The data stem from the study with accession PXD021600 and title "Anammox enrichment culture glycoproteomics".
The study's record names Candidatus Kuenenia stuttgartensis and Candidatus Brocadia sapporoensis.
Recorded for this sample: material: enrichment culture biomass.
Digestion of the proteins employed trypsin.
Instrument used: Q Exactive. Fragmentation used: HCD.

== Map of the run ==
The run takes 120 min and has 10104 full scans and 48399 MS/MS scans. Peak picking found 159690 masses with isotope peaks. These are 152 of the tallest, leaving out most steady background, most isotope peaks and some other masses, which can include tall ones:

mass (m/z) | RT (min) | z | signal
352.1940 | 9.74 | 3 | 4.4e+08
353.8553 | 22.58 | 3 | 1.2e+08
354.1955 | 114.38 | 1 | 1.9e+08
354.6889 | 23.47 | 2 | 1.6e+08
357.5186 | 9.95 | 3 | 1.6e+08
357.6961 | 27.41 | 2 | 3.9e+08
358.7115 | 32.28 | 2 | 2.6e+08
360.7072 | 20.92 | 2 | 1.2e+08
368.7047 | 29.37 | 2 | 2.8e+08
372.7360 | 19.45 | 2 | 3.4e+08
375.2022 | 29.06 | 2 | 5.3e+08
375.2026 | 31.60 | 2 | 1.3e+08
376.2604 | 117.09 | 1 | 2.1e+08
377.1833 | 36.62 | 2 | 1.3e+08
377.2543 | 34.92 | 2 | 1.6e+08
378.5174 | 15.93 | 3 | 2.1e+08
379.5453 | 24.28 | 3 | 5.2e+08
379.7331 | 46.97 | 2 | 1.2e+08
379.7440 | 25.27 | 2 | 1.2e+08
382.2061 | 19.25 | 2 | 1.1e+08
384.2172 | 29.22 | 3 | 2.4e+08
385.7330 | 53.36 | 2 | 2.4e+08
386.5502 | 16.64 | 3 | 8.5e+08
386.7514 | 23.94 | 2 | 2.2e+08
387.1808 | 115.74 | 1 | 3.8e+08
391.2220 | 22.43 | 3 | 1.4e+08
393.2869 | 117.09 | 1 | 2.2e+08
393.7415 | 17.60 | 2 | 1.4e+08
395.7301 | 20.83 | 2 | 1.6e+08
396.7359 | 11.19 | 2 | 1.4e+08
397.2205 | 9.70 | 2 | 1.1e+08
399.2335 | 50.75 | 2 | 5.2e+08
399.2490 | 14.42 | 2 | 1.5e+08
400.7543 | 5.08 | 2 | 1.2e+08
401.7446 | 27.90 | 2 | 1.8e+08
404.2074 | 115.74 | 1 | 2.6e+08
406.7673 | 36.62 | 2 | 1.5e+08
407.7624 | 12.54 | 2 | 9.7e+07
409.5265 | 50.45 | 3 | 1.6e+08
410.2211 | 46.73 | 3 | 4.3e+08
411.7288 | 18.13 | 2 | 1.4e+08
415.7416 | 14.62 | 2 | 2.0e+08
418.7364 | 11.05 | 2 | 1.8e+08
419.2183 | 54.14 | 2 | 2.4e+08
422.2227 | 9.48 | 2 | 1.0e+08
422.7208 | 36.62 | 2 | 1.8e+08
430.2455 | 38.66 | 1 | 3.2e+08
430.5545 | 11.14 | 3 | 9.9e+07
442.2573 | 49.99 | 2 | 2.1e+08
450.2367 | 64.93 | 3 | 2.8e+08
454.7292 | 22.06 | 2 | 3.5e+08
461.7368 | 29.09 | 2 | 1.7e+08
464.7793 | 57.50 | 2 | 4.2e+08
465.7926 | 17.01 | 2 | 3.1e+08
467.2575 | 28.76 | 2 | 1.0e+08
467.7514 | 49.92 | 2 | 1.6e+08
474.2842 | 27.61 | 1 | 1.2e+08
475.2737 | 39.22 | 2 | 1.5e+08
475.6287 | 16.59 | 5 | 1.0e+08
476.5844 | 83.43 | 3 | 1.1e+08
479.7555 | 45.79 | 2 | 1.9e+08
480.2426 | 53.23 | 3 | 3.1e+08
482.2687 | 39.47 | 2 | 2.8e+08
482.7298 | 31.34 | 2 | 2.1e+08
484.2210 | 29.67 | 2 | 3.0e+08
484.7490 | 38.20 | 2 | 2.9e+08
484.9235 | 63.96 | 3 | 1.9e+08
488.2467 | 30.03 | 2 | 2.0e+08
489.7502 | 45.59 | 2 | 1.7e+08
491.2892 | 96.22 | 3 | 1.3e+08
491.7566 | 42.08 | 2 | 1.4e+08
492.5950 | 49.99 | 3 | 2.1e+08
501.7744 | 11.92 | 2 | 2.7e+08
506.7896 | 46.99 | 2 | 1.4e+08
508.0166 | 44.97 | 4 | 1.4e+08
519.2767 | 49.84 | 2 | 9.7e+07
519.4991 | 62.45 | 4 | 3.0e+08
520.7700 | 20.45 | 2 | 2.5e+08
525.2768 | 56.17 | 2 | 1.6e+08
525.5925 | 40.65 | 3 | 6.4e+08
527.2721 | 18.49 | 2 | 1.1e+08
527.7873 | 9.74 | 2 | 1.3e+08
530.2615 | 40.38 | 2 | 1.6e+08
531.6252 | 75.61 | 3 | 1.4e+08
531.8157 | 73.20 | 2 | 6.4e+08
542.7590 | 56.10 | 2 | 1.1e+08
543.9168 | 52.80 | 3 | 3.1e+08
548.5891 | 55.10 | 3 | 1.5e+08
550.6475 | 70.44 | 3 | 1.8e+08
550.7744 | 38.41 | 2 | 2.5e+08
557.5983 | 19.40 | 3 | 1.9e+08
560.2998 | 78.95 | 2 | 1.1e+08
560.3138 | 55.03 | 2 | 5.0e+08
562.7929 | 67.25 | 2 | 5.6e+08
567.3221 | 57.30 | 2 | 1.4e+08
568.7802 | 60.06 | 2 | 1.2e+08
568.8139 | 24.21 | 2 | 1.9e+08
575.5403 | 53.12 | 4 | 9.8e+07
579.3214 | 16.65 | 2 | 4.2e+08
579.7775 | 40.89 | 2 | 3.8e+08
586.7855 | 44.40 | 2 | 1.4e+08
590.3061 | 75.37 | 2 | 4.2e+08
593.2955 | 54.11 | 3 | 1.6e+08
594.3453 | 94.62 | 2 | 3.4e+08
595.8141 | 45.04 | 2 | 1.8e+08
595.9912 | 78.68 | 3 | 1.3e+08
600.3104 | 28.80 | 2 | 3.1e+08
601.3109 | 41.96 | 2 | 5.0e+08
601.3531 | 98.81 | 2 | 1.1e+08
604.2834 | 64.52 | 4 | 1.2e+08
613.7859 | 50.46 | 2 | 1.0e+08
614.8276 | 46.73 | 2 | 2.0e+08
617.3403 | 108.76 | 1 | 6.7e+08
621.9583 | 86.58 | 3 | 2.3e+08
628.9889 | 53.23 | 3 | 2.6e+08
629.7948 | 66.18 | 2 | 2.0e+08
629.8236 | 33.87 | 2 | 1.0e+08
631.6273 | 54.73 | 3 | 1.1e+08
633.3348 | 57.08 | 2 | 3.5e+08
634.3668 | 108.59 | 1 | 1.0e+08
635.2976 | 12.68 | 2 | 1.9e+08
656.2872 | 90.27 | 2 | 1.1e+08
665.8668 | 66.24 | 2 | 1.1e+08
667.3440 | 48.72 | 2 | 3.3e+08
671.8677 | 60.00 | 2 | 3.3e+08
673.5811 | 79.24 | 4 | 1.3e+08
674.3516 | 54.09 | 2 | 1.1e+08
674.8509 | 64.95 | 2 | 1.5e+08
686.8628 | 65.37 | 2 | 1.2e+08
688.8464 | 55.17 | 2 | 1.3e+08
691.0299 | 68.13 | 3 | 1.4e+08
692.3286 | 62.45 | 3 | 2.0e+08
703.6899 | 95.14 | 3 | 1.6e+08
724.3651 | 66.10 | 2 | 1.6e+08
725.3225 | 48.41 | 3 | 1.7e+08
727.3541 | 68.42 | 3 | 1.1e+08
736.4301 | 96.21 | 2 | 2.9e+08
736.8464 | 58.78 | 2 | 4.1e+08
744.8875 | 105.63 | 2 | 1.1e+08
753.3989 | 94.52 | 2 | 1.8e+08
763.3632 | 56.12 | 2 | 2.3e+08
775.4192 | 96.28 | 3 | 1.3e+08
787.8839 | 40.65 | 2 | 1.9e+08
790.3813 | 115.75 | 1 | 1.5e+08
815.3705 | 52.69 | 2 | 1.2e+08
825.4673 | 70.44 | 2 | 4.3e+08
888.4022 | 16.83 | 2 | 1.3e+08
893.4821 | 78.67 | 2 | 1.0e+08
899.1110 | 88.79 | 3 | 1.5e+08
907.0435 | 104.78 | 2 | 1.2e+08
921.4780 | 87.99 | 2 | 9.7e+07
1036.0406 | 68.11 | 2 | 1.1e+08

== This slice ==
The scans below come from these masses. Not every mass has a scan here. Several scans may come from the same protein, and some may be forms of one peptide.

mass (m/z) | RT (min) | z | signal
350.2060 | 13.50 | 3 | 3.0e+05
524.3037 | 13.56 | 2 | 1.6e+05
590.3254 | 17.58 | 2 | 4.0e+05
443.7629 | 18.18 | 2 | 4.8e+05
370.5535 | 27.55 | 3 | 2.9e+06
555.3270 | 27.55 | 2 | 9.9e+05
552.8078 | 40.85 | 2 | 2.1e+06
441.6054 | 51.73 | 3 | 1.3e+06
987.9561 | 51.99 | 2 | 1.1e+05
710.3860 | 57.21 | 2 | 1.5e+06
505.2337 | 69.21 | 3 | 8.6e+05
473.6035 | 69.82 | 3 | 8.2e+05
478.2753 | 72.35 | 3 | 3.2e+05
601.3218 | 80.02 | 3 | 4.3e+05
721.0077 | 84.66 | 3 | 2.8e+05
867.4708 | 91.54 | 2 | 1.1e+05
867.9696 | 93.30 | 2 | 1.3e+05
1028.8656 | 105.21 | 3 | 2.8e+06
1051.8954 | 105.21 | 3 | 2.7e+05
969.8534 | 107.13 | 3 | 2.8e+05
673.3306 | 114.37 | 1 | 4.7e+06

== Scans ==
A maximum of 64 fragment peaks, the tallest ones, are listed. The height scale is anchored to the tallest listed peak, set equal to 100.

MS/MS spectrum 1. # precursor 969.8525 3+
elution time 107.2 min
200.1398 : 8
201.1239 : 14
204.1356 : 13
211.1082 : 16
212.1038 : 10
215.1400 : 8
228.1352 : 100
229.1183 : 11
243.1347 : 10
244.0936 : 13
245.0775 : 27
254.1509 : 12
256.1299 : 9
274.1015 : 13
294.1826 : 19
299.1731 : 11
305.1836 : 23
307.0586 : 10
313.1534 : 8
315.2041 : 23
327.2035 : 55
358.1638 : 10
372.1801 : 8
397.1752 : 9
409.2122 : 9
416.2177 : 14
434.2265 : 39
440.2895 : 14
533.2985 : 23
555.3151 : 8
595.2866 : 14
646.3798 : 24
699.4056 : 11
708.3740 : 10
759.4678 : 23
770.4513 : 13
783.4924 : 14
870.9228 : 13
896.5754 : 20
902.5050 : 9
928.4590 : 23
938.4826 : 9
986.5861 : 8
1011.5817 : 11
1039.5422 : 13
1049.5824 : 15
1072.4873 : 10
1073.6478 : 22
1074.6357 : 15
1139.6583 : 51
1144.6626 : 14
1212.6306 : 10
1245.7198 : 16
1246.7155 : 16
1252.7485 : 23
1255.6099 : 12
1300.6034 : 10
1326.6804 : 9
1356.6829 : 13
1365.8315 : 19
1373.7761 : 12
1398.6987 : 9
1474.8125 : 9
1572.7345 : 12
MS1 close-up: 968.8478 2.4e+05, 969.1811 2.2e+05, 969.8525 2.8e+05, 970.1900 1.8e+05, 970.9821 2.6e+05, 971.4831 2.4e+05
Assigned peaks: y7+ (783.49), y8+ (896.58), y11+ (1139.66), y12+ (1252.75), y13+ (1365.83), b3+ (299.17), b10+ (1072.49), b4-NH3+ (397.18)
Assignment: QGIDESALEELEDILIGADIGVRPVQK - good, 90%
Source protein: Signal recognition particle receptor FtsY (ftsY, Q1PUX2, Kuenenia stuttgartiensis)

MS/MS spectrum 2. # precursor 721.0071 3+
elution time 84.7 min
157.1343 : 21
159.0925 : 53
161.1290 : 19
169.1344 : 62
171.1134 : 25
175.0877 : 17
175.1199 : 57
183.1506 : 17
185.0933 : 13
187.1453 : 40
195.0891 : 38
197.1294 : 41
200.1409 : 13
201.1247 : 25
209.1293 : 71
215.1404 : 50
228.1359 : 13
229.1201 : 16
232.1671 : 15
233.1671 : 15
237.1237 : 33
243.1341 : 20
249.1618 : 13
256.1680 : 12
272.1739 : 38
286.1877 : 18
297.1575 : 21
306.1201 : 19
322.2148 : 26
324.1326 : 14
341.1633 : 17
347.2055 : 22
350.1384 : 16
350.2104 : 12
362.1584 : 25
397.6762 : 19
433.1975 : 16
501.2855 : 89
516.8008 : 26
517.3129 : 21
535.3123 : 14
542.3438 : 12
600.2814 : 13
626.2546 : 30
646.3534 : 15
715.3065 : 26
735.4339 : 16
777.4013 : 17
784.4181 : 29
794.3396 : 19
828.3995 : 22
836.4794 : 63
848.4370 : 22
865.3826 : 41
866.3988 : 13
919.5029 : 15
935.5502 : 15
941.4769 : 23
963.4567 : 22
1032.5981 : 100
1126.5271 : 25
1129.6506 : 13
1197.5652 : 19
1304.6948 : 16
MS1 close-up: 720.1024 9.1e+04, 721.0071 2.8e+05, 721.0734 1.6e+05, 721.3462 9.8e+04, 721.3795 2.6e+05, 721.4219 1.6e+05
Assigned peaks: y1+ (175.12), y5+ (517.31), y6+ (646.35), y7+ (777.40), y8+ (848.44), y9+ (963.46), y10+ (1126.53), y11+ (1197.57), b6+ (626.25), b7++ (362.16), b8+ (794.34), b8++ (397.68), b9+ (865.38), b9++ (433.20), b3-H2O++ (175.09), internal AYD (350.14)
Assignment: HQTGSDPAAVAYDAMEASIAR - firm, 99%
Source protein: Signal recognition particle receptor FtsY (ftsY, Q1PUX2, Kuenenia stuttgartiensis)

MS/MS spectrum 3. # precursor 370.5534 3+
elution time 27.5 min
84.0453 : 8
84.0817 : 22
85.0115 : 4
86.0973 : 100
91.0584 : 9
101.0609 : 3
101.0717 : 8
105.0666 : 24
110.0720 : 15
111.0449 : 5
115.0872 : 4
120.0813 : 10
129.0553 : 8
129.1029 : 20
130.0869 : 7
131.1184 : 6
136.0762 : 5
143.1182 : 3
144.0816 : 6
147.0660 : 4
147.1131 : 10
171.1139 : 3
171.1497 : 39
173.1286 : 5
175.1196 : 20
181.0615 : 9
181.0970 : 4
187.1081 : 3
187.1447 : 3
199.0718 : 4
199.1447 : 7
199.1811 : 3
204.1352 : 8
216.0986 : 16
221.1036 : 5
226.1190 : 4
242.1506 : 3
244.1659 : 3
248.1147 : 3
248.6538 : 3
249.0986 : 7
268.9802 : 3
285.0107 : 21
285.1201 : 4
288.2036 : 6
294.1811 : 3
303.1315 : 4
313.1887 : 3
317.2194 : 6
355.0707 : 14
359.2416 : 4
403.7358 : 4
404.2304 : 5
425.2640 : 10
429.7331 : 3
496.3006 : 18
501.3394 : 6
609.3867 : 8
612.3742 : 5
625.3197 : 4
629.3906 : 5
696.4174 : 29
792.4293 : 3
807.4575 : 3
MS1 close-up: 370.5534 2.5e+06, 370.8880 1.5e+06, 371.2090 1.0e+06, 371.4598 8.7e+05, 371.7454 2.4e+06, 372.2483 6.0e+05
Assigned peaks: y1+ (175.12), y2+ (288.20), y3+ (425.26), y4+ (496.30), y4++ (248.65), y5+ (609.39), y6+ (696.42), b2+ (199.14), y7-NH3+ (807.46), y7-H2O++ (403.74), y7-NH3++ (404.23), a2+ (171.15), internal VS (187.11), internal SQ (216.10), internal SQS-H2O (285.12), internal SQS (303.13), imm Q-NH3 (84.05), imm L/I (86.10), imm Q (101.07), imm H (110.07)
Assignment: VVSQSLAHLR - firm, 99%
Source protein: Aspartate--tRNA(Asp/Asn) ligase (aspS, Q1PXT3, Kuenenia stuttgartiensis)

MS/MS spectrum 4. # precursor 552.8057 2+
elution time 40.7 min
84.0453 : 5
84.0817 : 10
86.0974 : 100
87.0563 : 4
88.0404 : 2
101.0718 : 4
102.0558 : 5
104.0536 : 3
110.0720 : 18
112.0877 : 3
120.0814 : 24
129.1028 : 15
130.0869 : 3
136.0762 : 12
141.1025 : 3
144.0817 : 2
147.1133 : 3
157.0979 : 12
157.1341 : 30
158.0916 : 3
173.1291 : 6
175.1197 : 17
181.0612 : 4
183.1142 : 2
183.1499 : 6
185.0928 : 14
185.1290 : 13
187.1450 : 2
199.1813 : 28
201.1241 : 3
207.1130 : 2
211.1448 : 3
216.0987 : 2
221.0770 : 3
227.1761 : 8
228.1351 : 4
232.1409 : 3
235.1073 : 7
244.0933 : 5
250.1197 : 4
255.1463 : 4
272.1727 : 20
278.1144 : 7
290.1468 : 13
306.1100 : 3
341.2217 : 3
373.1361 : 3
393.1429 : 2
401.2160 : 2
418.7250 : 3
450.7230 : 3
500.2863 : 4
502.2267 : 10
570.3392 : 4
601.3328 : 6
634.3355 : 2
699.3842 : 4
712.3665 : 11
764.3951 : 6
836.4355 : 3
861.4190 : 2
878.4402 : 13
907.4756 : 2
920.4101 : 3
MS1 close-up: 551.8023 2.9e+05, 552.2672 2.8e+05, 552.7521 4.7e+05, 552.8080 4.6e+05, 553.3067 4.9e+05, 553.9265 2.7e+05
Assigned peaks: y1+ (175.12), y2+ (272.17), y3+ (401.22), y4+ (500.29), y5+ (601.33), y6+ (764.40), y7+ (878.44), b2+ (227.18), b3+ (341.22), y1-NH3+ (158.09), y2-NH3+ (255.15), y7-NH3+ (861.42), a2+ (199.18), internal TV-CO (173.13), internal TV-H2O (183.11), internal TV (201.12), internal IN (228.14), internal NY-CO (250.12), internal NY (278.11), imm E-H2O (84.05), imm L/I (86.10), imm N (87.06), imm E (102.06), imm R-NH3 (112.09), imm Y (136.08)
Assignment: IINYTVEPR - good, 90%
Source protein: Signal recognition particle receptor FtsY (ftsY, Q1PUX2, Kuenenia stuttgartiensis)

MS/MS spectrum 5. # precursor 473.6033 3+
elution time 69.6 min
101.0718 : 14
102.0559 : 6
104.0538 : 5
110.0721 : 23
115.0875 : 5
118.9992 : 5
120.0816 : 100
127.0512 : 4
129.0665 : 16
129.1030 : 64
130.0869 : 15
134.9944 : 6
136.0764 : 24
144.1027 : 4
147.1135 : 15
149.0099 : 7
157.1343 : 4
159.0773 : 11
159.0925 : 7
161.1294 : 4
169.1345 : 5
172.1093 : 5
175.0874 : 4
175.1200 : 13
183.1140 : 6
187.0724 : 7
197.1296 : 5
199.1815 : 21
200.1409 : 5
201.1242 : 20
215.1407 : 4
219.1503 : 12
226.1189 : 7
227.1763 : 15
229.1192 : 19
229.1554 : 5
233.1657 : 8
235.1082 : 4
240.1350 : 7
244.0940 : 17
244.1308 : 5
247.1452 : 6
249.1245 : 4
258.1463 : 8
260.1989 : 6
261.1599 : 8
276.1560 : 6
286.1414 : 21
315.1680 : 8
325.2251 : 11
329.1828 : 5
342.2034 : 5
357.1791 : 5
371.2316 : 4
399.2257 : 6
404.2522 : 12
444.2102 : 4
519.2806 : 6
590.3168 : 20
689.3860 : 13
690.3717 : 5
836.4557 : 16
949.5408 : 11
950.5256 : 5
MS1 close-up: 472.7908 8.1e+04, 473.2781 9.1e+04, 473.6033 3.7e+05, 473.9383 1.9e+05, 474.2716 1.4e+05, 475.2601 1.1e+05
Assigned peaks: y1+ (147.11), y2+ (276.16), y3+ (404.25), y4+ (519.28), y5+ (590.32), y6+ (689.39), y7+ (836.46), y8+ (949.54), b2+ (129.07), b3+ (244.09), b4+ (357.18), y1-H2O+ (129.10), y1-NH3+ (130.09), y2-H2O+ (258.15), a2+ (101.07), a4+ (329.18), internal GDL (286.14), internal ADK (315.17), internal DLL (342.20), internal GDLL (399.23), internal ADKE (444.21), imm E (102.06), imm F (120.08)
Assignment: AGDLLLFVADKEK - firm, 99%
Source protein: Aspartate--tRNA(Asp/Asn) ligase (aspS, Q1PXT3, Kuenenia stuttgartiensis)

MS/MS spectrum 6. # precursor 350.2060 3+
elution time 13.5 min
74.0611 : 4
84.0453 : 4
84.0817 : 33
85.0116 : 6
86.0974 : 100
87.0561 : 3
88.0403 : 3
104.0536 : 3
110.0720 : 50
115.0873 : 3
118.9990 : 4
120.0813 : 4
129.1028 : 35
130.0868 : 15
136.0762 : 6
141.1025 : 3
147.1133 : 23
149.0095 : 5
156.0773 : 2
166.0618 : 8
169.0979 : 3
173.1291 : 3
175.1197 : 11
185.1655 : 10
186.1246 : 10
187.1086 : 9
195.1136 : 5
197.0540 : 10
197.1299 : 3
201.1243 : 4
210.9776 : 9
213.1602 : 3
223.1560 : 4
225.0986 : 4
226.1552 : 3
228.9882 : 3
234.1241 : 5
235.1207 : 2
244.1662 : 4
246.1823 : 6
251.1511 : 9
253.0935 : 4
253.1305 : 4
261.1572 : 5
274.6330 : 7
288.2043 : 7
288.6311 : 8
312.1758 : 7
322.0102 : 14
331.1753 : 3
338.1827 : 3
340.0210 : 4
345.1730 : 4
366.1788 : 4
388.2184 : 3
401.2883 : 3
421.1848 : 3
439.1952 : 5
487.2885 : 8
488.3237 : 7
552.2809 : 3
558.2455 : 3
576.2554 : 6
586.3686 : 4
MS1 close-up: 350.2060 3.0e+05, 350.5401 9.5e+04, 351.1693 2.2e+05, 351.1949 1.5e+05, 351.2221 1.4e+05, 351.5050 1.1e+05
Assigned peaks: y1+ (147.11), y1++ (74.06), y2+ (246.18), y8+++ (312.18), b2+ (251.15), b3+ (366.18), b5+ (552.28), b6++ (345.17), y1-H2O+ (129.10), y1-NH3+ (130.09), a2+ (223.16), a3+ (338.18), internal VS-H2O (169.10), internal IV-CO (185.17), internal VS (187.11), internal IV (213.16), internal SH (225.10), internal HD (253.09), internal HDVS (439.20), imm K-NH3 (84.08), imm L/I (86.10), imm D (88.04), imm H (110.07)
Assignment: IHDVSHIVK at M+1 - firm, 98%
Source protein: Aspartate--tRNA(Asp/Asn) ligase (aspS, Q1PXT3, Kuenenia stuttgartiensis)

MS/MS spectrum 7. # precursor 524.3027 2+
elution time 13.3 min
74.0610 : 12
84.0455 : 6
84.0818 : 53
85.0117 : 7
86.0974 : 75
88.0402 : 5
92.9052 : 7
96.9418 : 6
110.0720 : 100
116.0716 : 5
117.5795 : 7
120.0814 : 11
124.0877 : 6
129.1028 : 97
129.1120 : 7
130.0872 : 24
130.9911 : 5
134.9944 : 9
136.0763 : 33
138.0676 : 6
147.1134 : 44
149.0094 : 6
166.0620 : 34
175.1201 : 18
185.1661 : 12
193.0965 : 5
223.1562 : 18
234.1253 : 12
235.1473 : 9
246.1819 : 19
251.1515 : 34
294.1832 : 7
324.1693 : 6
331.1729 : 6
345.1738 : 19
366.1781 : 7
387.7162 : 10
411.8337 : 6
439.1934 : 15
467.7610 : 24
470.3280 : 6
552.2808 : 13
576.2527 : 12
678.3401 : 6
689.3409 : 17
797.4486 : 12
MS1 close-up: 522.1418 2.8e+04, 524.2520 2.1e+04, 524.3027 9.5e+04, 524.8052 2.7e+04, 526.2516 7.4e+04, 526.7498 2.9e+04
Assigned peaks: y1+ (147.11), y2+ (246.18), y7+ (797.45), y8++ (467.76), b2+ (251.15), b3+ (366.18), b5+ (552.28), b6+ (689.34), b6++ (345.17), y1-H2O+ (129.10), y1-NH3+ (130.09), a2+ (223.16), internal VSH (324.17), internal HDVS (439.19), imm K-NH3 (84.08), imm L/I (86.10), imm D (88.04), imm H (110.07)
Assignment: IHDVSHIVK - good, 95%
Source protein: Aspartate--tRNA(Asp/Asn) ligase (aspS, Q1PXT3, Kuenenia stuttgartiensis)

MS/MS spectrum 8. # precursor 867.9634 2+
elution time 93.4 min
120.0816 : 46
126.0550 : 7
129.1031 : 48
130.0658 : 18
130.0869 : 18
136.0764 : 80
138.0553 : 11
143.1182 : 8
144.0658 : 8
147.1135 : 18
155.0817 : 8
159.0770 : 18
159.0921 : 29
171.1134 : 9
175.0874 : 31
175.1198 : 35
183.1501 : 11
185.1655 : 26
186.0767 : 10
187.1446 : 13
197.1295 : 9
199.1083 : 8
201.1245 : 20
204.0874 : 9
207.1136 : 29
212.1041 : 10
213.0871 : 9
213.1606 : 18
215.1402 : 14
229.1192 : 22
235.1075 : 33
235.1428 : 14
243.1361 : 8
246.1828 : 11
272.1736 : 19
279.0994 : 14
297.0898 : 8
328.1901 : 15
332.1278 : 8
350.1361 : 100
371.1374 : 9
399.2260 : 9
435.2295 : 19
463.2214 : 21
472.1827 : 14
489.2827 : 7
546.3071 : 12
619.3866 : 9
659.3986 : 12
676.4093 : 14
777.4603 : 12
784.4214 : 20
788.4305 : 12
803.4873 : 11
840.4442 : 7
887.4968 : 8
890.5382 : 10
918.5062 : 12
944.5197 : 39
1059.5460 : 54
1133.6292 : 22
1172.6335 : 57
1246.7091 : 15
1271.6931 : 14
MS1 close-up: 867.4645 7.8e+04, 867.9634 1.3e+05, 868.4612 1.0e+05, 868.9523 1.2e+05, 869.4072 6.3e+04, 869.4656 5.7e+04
Assigned peaks: y1+ (175.12), y5+ (489.28), y6+ (546.31), y8+ (788.43), y9+ (887.50), y10+ (944.52), y11+ (1059.55), y12+ (1172.63), y13+ (1271.69), b2+ (235.11), b3+ (350.14), b4+ (463.22), b3-H2O+ (332.13), a2+ (207.11), internal LG-CO (143.12), internal LG (171.11), internal LV-CO (185.17), internal SI (201.12), internal LV (213.16), internal EL-CO (215.14), internal DL (229.12), internal EL (243.14), internal YD (279.10), internal DLV (328.19), internal GVEL (399.23), imm Y (136.08)
Assignment: AYDLVLN[Deamidated]GVELGGGSIR at M+1 - good, 90%
Source protein: Aspartate--tRNA(Asp/Asn) ligase (aspS, Q1PXT3, Kuenenia stuttgartiensis)

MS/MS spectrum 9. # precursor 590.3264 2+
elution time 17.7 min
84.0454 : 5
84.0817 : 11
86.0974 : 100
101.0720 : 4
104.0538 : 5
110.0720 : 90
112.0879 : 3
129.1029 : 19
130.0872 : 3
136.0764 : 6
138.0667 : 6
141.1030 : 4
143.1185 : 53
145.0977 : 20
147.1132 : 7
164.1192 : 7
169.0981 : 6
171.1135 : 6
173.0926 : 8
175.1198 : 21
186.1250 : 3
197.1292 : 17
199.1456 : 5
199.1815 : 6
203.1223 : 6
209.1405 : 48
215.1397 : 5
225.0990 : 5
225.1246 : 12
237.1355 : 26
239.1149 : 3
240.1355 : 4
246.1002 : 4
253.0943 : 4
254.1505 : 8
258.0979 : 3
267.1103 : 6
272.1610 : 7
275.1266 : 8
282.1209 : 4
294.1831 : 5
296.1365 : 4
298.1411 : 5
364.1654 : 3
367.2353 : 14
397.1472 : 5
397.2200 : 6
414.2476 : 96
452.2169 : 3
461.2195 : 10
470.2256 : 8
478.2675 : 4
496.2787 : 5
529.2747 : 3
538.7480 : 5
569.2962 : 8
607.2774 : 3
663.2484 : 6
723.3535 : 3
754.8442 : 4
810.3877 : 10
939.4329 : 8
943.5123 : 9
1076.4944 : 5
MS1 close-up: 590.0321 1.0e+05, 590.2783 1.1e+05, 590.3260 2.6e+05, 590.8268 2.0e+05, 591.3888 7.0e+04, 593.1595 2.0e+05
Assigned peaks: no ion series assigned
Assignment: no peptide assigned

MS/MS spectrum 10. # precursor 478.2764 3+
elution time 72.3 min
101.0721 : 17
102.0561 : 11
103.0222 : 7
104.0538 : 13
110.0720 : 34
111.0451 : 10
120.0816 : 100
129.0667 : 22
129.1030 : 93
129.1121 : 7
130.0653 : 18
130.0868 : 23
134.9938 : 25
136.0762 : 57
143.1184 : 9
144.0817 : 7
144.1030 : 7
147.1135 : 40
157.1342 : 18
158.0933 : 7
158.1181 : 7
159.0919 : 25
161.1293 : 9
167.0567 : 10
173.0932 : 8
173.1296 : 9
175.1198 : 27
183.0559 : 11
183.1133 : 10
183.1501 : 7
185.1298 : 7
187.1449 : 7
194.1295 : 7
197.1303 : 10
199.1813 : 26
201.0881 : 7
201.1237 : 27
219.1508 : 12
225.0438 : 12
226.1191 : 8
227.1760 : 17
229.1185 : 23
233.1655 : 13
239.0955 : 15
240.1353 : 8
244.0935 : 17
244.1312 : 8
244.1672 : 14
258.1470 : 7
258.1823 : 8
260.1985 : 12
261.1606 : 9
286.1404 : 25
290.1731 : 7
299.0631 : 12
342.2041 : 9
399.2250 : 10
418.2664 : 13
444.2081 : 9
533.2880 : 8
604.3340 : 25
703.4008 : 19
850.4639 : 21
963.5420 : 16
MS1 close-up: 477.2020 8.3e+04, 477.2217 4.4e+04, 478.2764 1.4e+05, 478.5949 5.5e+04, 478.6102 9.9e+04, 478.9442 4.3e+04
Against scan 5, this peptide measures about 14.02 Da heavier. The peaks in common include that scan's b2+, b3+ and y1+. Shifted by that mass: that scan's y2+ to 290.17, y3+ to 418.27, y4+ to 533.29, y5+ to 604.33, y6+ to 703.40.
Assigned peaks: y1+ (147.11), y2+ (290.17), y3+ (418.27), y4+ (533.29), y5+ (604.33), y6+ (703.40), y7+ (850.46), y8+ (963.54), b2+ (129.07), b3+ (244.09), y1-H2O+ (129.10), y1-NH3+ (130.09), y3-NH3++ (201.12), y4-H2O++ (258.15), a2+ (101.07), internal GDL (286.14), internal DLL (342.20), internal GDLL (399.23), imm F (120.08)
Assignment: AGDLLLFVADKE[Methyl]K - fair, 70%; alternatively AGDLLLFVADK[Methyl]EK - speculative, 20%
Localization is not certain.
Source protein: Aspartate--tRNA(Asp/Asn) ligase (aspS, Q1PXT3, Kuenenia stuttgartiensis)

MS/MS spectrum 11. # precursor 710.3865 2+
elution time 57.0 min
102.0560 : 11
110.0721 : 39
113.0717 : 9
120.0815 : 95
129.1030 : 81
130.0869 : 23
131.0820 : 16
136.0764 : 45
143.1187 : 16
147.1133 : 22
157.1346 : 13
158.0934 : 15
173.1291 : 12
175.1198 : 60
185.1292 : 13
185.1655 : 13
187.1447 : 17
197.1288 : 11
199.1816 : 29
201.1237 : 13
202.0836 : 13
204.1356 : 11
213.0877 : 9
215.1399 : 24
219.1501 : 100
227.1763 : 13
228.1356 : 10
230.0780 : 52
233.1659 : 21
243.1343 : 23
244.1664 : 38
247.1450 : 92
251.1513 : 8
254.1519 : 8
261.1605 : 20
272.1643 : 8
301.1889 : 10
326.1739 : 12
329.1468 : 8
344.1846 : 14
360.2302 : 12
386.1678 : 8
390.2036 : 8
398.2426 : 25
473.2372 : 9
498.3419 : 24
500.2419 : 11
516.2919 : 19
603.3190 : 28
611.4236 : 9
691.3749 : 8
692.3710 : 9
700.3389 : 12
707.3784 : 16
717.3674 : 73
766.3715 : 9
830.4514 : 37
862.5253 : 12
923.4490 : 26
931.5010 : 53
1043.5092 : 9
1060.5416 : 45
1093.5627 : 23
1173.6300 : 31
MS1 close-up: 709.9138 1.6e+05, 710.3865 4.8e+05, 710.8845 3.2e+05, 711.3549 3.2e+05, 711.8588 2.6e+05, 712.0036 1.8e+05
Assigned peaks: y1+ (175.12), y5+ (516.29), y6+ (603.32), y7+ (717.37), y8+ (830.45), y9+ (931.50), y10+ (1060.54), y11+ (1173.63), b2+ (247.15), b3+ (360.23), y1-NH3+ (158.09), y7-NH3+ (700.34), y10-NH3+ (1043.51), a2+ (219.15), internal TI-CO (187.14), internal TI-H2O (197.13), internal NS (202.08), internal TI (215.14), internal IN (228.14), internal FL-CO (233.17), internal LE (243.13), internal FL (261.16), internal LET-H2O (326.17), internal LET (344.18), internal FLE (390.20), imm E (102.06), imm F (120.08)
Assignment: VFLETINSGGQVR - firm, 99%
Source protein: Aspartate--tRNA(Asp/Asn) ligase (aspS, Q1PXT3, Kuenenia stuttgartiensis)

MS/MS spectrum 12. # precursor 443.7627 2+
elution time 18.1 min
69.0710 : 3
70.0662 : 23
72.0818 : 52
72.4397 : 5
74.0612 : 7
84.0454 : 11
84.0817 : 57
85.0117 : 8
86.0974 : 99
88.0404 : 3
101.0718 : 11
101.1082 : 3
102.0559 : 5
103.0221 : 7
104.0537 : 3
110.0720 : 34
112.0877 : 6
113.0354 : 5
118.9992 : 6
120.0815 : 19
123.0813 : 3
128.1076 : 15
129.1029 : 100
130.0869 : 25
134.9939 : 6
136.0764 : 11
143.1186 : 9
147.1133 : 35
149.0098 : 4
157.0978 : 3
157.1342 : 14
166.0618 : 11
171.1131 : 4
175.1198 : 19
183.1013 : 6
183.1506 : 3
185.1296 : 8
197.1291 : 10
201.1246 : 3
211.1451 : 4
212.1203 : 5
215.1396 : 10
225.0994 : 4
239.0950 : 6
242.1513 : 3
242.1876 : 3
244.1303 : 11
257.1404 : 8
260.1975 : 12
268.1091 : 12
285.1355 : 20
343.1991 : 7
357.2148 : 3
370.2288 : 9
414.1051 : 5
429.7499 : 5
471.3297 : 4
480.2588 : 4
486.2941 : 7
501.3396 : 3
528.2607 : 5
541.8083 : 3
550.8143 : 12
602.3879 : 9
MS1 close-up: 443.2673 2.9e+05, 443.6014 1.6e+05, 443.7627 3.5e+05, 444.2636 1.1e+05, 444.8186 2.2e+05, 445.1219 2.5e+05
Assigned peaks: y1+ (147.11), y2+ (260.20), y6+ (602.39), y7++ (370.23), b2+ (285.14), b5+ (528.26), y1-H2O+ (129.10), y1-NH3+ (130.09), y2-H2O+ (242.19), a2+ (257.14), internal SGV (244.13), internal SGVV (343.20), imm V (72.08), imm K-NH3 (84.08), imm L/I (86.10), imm K (101.11), imm H (110.07), imm F (120.08)
Assignment: FHSGVVLK - fair, 75%
Source protein: Sec-independent protein translocase protein TatC (tatC, Q1PUY3, Kuenenia stuttgartiensis), if the peptide is right

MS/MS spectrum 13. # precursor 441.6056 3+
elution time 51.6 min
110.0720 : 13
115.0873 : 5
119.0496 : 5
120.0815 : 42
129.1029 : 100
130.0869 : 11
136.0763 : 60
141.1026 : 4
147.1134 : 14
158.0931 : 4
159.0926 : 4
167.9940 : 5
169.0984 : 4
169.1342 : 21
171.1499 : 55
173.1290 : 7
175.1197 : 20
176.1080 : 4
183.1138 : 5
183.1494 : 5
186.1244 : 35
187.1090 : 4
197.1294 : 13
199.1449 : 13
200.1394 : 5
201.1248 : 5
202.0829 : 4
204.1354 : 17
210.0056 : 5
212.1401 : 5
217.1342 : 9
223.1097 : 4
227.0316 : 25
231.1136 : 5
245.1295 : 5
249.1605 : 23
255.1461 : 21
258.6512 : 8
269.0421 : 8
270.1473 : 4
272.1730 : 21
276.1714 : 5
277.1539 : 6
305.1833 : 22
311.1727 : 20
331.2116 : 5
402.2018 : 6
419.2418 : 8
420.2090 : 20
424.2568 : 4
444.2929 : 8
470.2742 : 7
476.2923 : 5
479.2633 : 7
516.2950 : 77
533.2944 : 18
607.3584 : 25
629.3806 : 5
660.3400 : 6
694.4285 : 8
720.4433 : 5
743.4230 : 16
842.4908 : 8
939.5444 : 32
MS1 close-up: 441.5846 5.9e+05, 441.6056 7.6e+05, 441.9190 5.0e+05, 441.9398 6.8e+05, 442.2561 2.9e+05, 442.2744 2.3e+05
Assigned peaks: y1+ (175.12), y2+ (272.17), y3+ (419.24), y4+ (516.30), y4++ (258.65), y5+ (629.38), y6+ (743.42), y7+ (842.49), y8+ (939.54), y8++ (470.27), b2+ (199.14), b7+ (694.43), y1-NH3+ (158.09), y2-NH3+ (255.15), a2+ (171.15), internal PVN (311.17), internal PVNL (424.26), imm F (120.08)
Assignment: VVGKPVNLPFPR - firm, 99%
Source protein: Aspartate--tRNA(Asp/Asn) ligase (aspS, Q1PXT3, Kuenenia stuttgartiensis)
Another precursor seems to contribute: KFTVSNIIDTGK/3 at m/z 441.58, with y1+ (147.11), y2+ (204.14), b2+ (276.17), y3+ (305.18), y4+ (420.21), b4+ (476.29), y5+ (533.29)

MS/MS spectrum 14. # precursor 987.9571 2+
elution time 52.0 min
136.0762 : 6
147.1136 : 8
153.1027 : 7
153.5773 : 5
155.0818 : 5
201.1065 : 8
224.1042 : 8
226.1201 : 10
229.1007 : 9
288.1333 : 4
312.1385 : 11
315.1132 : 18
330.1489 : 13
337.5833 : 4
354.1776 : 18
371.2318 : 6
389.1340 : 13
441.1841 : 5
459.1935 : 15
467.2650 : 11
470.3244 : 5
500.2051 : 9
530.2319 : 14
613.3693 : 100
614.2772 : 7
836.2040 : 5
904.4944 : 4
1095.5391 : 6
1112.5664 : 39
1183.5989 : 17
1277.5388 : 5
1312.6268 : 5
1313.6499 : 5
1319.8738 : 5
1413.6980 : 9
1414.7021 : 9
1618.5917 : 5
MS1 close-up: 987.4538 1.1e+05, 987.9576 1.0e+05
Assigned peaks: y1+ (147.11), y5+ (613.37), y10+ (1112.57), y11+ (1183.60), y12+ (1312.63), y13+ (1413.70), y3-NH3+ (371.23), y10-NH3+ (1095.54), b2-H2O+ (155.08), b3-H2O+ (315.11), internal PM-CO (201.11), internal PQ (226.12), internal PM (229.10), internal PMT-H2O (312.14), internal PMT (330.15), internal PQQ (354.18), internal C[Carbamidomethyl]PM (389.13), internal PMTE (459.19), internal PQQL (467.27), internal PMTEA (530.23), y13+ isotope (1414.70)
Assignment: ATC[Carbamidomethyl]PMTEAPSEADPQQLK at M+1 - good, 90%
Source protein: Aspartate--tRNA(Asp/Asn) ligase (aspS, Q1PXT3, Kuenenia stuttgartiensis)

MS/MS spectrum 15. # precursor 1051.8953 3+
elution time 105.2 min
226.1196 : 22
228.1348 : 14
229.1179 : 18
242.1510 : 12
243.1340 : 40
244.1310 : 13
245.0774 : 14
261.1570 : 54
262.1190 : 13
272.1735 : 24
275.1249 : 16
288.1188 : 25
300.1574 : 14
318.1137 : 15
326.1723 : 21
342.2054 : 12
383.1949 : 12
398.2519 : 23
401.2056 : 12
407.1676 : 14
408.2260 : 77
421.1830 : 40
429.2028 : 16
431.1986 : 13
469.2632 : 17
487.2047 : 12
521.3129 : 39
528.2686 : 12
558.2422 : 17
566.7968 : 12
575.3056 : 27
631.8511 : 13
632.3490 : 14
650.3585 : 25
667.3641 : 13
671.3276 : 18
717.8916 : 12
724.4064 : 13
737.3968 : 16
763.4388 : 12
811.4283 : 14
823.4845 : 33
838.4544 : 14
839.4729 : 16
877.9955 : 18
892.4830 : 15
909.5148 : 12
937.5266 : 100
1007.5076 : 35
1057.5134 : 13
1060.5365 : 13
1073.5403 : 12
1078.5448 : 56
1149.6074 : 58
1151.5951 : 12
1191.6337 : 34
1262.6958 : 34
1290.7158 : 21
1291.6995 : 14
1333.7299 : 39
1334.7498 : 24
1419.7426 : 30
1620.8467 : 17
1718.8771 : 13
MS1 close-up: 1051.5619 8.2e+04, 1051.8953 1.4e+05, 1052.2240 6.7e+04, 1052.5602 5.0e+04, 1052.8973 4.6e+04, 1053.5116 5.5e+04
Assigned peaks: y2+ (261.16), y3+ (408.23), y4+ (521.31), y5+ (650.36), y6+ (763.44), y7+ (892.48), y8+ (1007.51), y9+ (1078.54), y10+ (1191.63), y11+ (1290.72), y12+ (1419.74), y15+ (1718.88), b3+ (242.15), b4+ (398.25), b8+ (724.41), b9+ (823.48), b10+ (937.53), b10++ (469.26), b12+ (1149.61), b12++ (575.31), b13+ (1262.70), b13++ (631.85), b14+ (1333.73), b14++ (667.36), b15++ (717.89), b17+ (1620.85), y2-NH3+ (244.13), y5-H2O+ (632.35), y9-H2O+ (1060.54), b12-NH3++ (566.80), b16-H2O++ (737.40), internal PAG (226.12), internal DL (229.12), internal EI (243.13), internal DE (245.08), internal FN (262.12), internal TGE (288.12), internal DLA (300.16), internal PDL (326.17), internal IEV (342.21), internal DLAT (401.21), internal GEIE (429.20), internal DELE (487.20)
Assignment: VAARPAGTVNPDLATGEIEVLADELEIFNK at M+1 - firm, 99%
Source protein: Aspartate--tRNA(Asp/Asn) ligase (aspS, Q1PXT3, Kuenenia stuttgartiensis)

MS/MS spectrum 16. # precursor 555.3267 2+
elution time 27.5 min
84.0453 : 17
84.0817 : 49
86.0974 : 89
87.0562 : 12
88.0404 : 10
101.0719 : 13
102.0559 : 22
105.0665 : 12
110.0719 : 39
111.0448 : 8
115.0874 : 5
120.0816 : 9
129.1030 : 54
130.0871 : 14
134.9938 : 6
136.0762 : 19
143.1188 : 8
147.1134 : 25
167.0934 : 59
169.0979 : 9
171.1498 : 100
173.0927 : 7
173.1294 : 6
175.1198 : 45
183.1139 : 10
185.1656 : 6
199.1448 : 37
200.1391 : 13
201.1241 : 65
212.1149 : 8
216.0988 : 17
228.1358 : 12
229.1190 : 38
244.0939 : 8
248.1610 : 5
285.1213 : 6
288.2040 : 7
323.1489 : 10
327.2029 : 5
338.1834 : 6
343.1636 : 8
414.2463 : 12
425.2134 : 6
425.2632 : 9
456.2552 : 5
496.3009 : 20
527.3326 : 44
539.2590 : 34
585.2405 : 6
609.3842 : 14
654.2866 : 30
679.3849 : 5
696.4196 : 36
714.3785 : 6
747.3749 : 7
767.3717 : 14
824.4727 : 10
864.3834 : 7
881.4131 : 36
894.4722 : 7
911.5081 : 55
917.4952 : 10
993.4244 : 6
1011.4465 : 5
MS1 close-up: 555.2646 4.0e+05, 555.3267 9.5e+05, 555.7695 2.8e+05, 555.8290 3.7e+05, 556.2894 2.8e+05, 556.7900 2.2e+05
Same neutral mass as scan 3, at another charge and at about the same time. Shared peaks include that scan's b2+, y1+, y2+, y3+, y4+, y5+ and y6+.
Assigned peaks: y1+ (175.12), y2+ (288.20), y3+ (425.26), y4+ (496.30), y5+ (609.38), y6+ (696.42), y7+ (824.47), y8+ (911.51), y8++ (456.26), b2+ (199.14), y6-NH3+ (679.38), a2+ (171.15), imm Q-NH3 (84.05), imm L/I (86.10), imm Q (101.07), imm H (110.07)
Assignment: VVSQSLAHLR - firm, 99%
Source protein: Aspartate--tRNA(Asp/Asn) ligase (aspS, Q1PXT3, Kuenenia stuttgartiensis)

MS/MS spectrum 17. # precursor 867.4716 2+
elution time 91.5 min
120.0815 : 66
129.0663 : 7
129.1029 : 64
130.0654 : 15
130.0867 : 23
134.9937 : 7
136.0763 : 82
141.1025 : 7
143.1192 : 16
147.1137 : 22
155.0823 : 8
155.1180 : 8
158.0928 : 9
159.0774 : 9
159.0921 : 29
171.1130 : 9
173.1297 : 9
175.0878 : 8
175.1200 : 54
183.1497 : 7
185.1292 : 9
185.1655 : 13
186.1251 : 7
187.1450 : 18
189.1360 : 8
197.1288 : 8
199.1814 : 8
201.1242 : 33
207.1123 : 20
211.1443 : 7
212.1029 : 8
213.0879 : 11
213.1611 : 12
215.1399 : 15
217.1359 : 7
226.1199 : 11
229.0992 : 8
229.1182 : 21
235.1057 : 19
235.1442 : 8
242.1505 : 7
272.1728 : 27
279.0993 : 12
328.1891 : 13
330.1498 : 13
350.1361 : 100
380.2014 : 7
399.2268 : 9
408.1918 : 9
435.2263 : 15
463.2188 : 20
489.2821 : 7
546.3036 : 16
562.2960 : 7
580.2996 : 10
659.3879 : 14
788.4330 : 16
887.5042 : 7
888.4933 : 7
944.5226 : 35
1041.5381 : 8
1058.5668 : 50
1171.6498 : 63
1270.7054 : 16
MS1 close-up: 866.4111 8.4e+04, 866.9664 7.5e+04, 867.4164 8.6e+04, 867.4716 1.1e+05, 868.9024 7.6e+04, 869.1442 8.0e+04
Assigned peaks: y1+ (175.12), y5+ (489.28), y6+ (546.30), y7+ (659.39), y8+ (788.43), y9+ (887.50), y10+ (944.52), y11+ (1058.57), y12+ (1171.65), y13+ (1270.71), b2+ (235.11), b3+ (350.14), b4+ (463.22), b5+ (562.30), y1-NH3+ (158.09), y11-NH3+ (1041.54), a2+ (207.11), a4+ (435.23), internal LG-CO (143.12), internal LG (171.11), internal SI-CO (173.13), internal LV-CO (185.17), internal SI (201.12), internal LV (213.16), internal DL (229.12), internal YD (279.10), internal DLV (328.19), internal GVEL (399.23), imm Y (136.08)
Assignment: AYDLVLNGVELGGGSIR at M+1 - firm, 99%
Source protein: Aspartate--tRNA(Asp/Asn) ligase (aspS, Q1PXT3, Kuenenia stuttgartiensis)

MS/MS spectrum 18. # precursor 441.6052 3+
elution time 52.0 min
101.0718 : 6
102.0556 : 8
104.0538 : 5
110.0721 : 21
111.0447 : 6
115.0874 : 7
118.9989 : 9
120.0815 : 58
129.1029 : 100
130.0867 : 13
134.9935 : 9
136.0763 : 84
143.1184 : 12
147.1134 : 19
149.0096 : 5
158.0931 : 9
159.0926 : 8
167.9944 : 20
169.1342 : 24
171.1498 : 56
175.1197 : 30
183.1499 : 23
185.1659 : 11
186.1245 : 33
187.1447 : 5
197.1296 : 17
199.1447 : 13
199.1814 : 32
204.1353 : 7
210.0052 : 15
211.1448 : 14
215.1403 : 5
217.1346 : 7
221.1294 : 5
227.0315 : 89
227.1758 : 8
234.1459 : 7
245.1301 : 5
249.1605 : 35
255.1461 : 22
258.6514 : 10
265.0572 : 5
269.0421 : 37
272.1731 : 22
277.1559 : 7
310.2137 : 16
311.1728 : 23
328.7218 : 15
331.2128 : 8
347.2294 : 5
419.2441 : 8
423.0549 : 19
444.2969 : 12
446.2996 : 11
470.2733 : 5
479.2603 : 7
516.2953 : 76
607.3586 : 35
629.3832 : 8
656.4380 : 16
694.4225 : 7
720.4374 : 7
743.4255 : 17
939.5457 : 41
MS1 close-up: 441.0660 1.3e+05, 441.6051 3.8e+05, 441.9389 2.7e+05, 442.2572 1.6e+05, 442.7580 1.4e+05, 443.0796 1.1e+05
Same precursor as scan 13 and at about the same time. The peaks in common include scan 13's y2+, y3+, y4+, y4++, y5+, y6+, y8+ and y8++.
Assigned peaks: y1+ (175.12), y2+ (272.17), y3+ (419.24), y4+ (516.30), y4++ (258.65), y5+ (629.38), y6+ (743.43), y8+ (939.55), y8++ (470.27), b2+ (199.14), b7+ (694.42), y1-NH3+ (158.09), y2-NH3+ (255.15), a2+ (171.15), internal PVN (311.17), imm F (120.08)
Assignment: VVGKPVNLPFPR - firm, 99%
Source protein: Aspartate--tRNA(Asp/Asn) ligase (aspS, Q1PXT3, Kuenenia stuttgartiensis)

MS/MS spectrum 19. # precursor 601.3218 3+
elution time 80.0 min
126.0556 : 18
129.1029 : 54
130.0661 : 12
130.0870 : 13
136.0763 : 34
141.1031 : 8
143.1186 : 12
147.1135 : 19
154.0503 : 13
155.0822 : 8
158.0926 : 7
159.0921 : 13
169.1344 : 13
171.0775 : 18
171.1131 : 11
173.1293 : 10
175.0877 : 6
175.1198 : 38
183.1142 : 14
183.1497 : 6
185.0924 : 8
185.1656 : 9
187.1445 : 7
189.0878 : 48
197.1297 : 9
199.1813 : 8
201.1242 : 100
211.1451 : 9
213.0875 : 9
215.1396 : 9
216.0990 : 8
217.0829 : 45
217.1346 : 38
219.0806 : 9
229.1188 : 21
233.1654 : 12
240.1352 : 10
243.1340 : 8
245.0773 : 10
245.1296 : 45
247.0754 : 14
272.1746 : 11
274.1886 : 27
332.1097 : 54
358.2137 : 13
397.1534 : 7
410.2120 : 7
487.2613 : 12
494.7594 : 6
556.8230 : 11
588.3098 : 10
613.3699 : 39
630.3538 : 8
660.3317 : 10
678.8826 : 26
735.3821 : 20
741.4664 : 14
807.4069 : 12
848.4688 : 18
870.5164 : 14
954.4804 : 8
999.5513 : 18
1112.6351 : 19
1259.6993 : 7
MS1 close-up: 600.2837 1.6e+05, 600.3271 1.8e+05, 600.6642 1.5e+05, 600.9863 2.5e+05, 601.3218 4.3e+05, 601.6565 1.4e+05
Assigned peaks: y1+ (175.12), y2+ (274.19), y5+ (613.37), y6+ (741.47), y7+ (870.52), y8+ (999.55), y9+ (1112.64), y9++ (556.82), y10+ (1259.70), y10++ (630.35), y11++ (678.88), b2+ (217.08), b3+ (332.11), y1-NH3+ (158.09), a2+ (189.09), internal IPF (358.21)
Assignment: SEDIPFLEEKPLEVR at M+1 - firm, 99%
Source protein: Aspartate--tRNA(Asp/Asn) ligase (aspS, Q1PXT3, Kuenenia stuttgartiensis)

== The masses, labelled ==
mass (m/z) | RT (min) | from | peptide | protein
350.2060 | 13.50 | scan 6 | IHDVSHIVK at M+1 | aspS
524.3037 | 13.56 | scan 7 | IHDVSHIVK | aspS
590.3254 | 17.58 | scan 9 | unknown | -
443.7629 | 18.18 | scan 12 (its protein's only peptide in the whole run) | FHSGVVLK (uncertain) | tatC, if the peptide is right (rests on one peptide)
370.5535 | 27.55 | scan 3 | VVSQSLAHLR | aspS
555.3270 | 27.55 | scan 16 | VVSQSLAHLR | aspS
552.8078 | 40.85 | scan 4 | IINYTVEPR | ftsY
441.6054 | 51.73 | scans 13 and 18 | VVGKPVNLPFPR | aspS
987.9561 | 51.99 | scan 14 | ATC[Carbamidomethyl]PMTEAPSEADPQQLK at M+1 | aspS
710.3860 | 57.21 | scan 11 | VFLETINSGGQVR | aspS
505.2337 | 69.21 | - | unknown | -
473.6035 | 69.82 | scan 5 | AGDLLLFVADKEK | aspS
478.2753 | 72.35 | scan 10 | AGDLLLFVADKE[Methyl]K (site uncertain) | aspS
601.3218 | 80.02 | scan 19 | SEDIPFLEEKPLEVR at M+1 | aspS
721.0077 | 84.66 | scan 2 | HQTGSDPAAVAYDAMEASIAR | ftsY
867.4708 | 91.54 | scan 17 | AYDLVLNGVELGGGSIR at M+1 | aspS
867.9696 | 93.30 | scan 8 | AYDLVLN[Deamidated]GVELGGGSIR at M+1 | aspS
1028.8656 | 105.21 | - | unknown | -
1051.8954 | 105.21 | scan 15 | VAARPAGTVNPDLATGEIEVLADELEIFNK at M+1 | aspS
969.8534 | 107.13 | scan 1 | QGIDESALEELEDILIGADIGVRPVQK | ftsY
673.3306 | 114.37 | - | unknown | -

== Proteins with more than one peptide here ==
- Scans 1, 2 and 4: 3 peptides of Signal recognition particle receptor FtsY (ftsY, Q1PUX2, Kuenenia stuttgartiensis). These scans cover residues 24-32, 149-175 and 282-302 of its 423 residues.
- Scans 3, 5, 6, 7, 8, 10, 11, 13, 14, 15, 16, 17, 18 and 19: 9 peptides of Aspartate--tRNA(Asp/Asn) ligase (aspS, Q1PXT3, Kuenenia stuttgartiensis). These scans cover residues 80-109, 266-277, 300-308, 314-326, 390-412, 459-473, 476-492 and 563-580 of its 587 residues.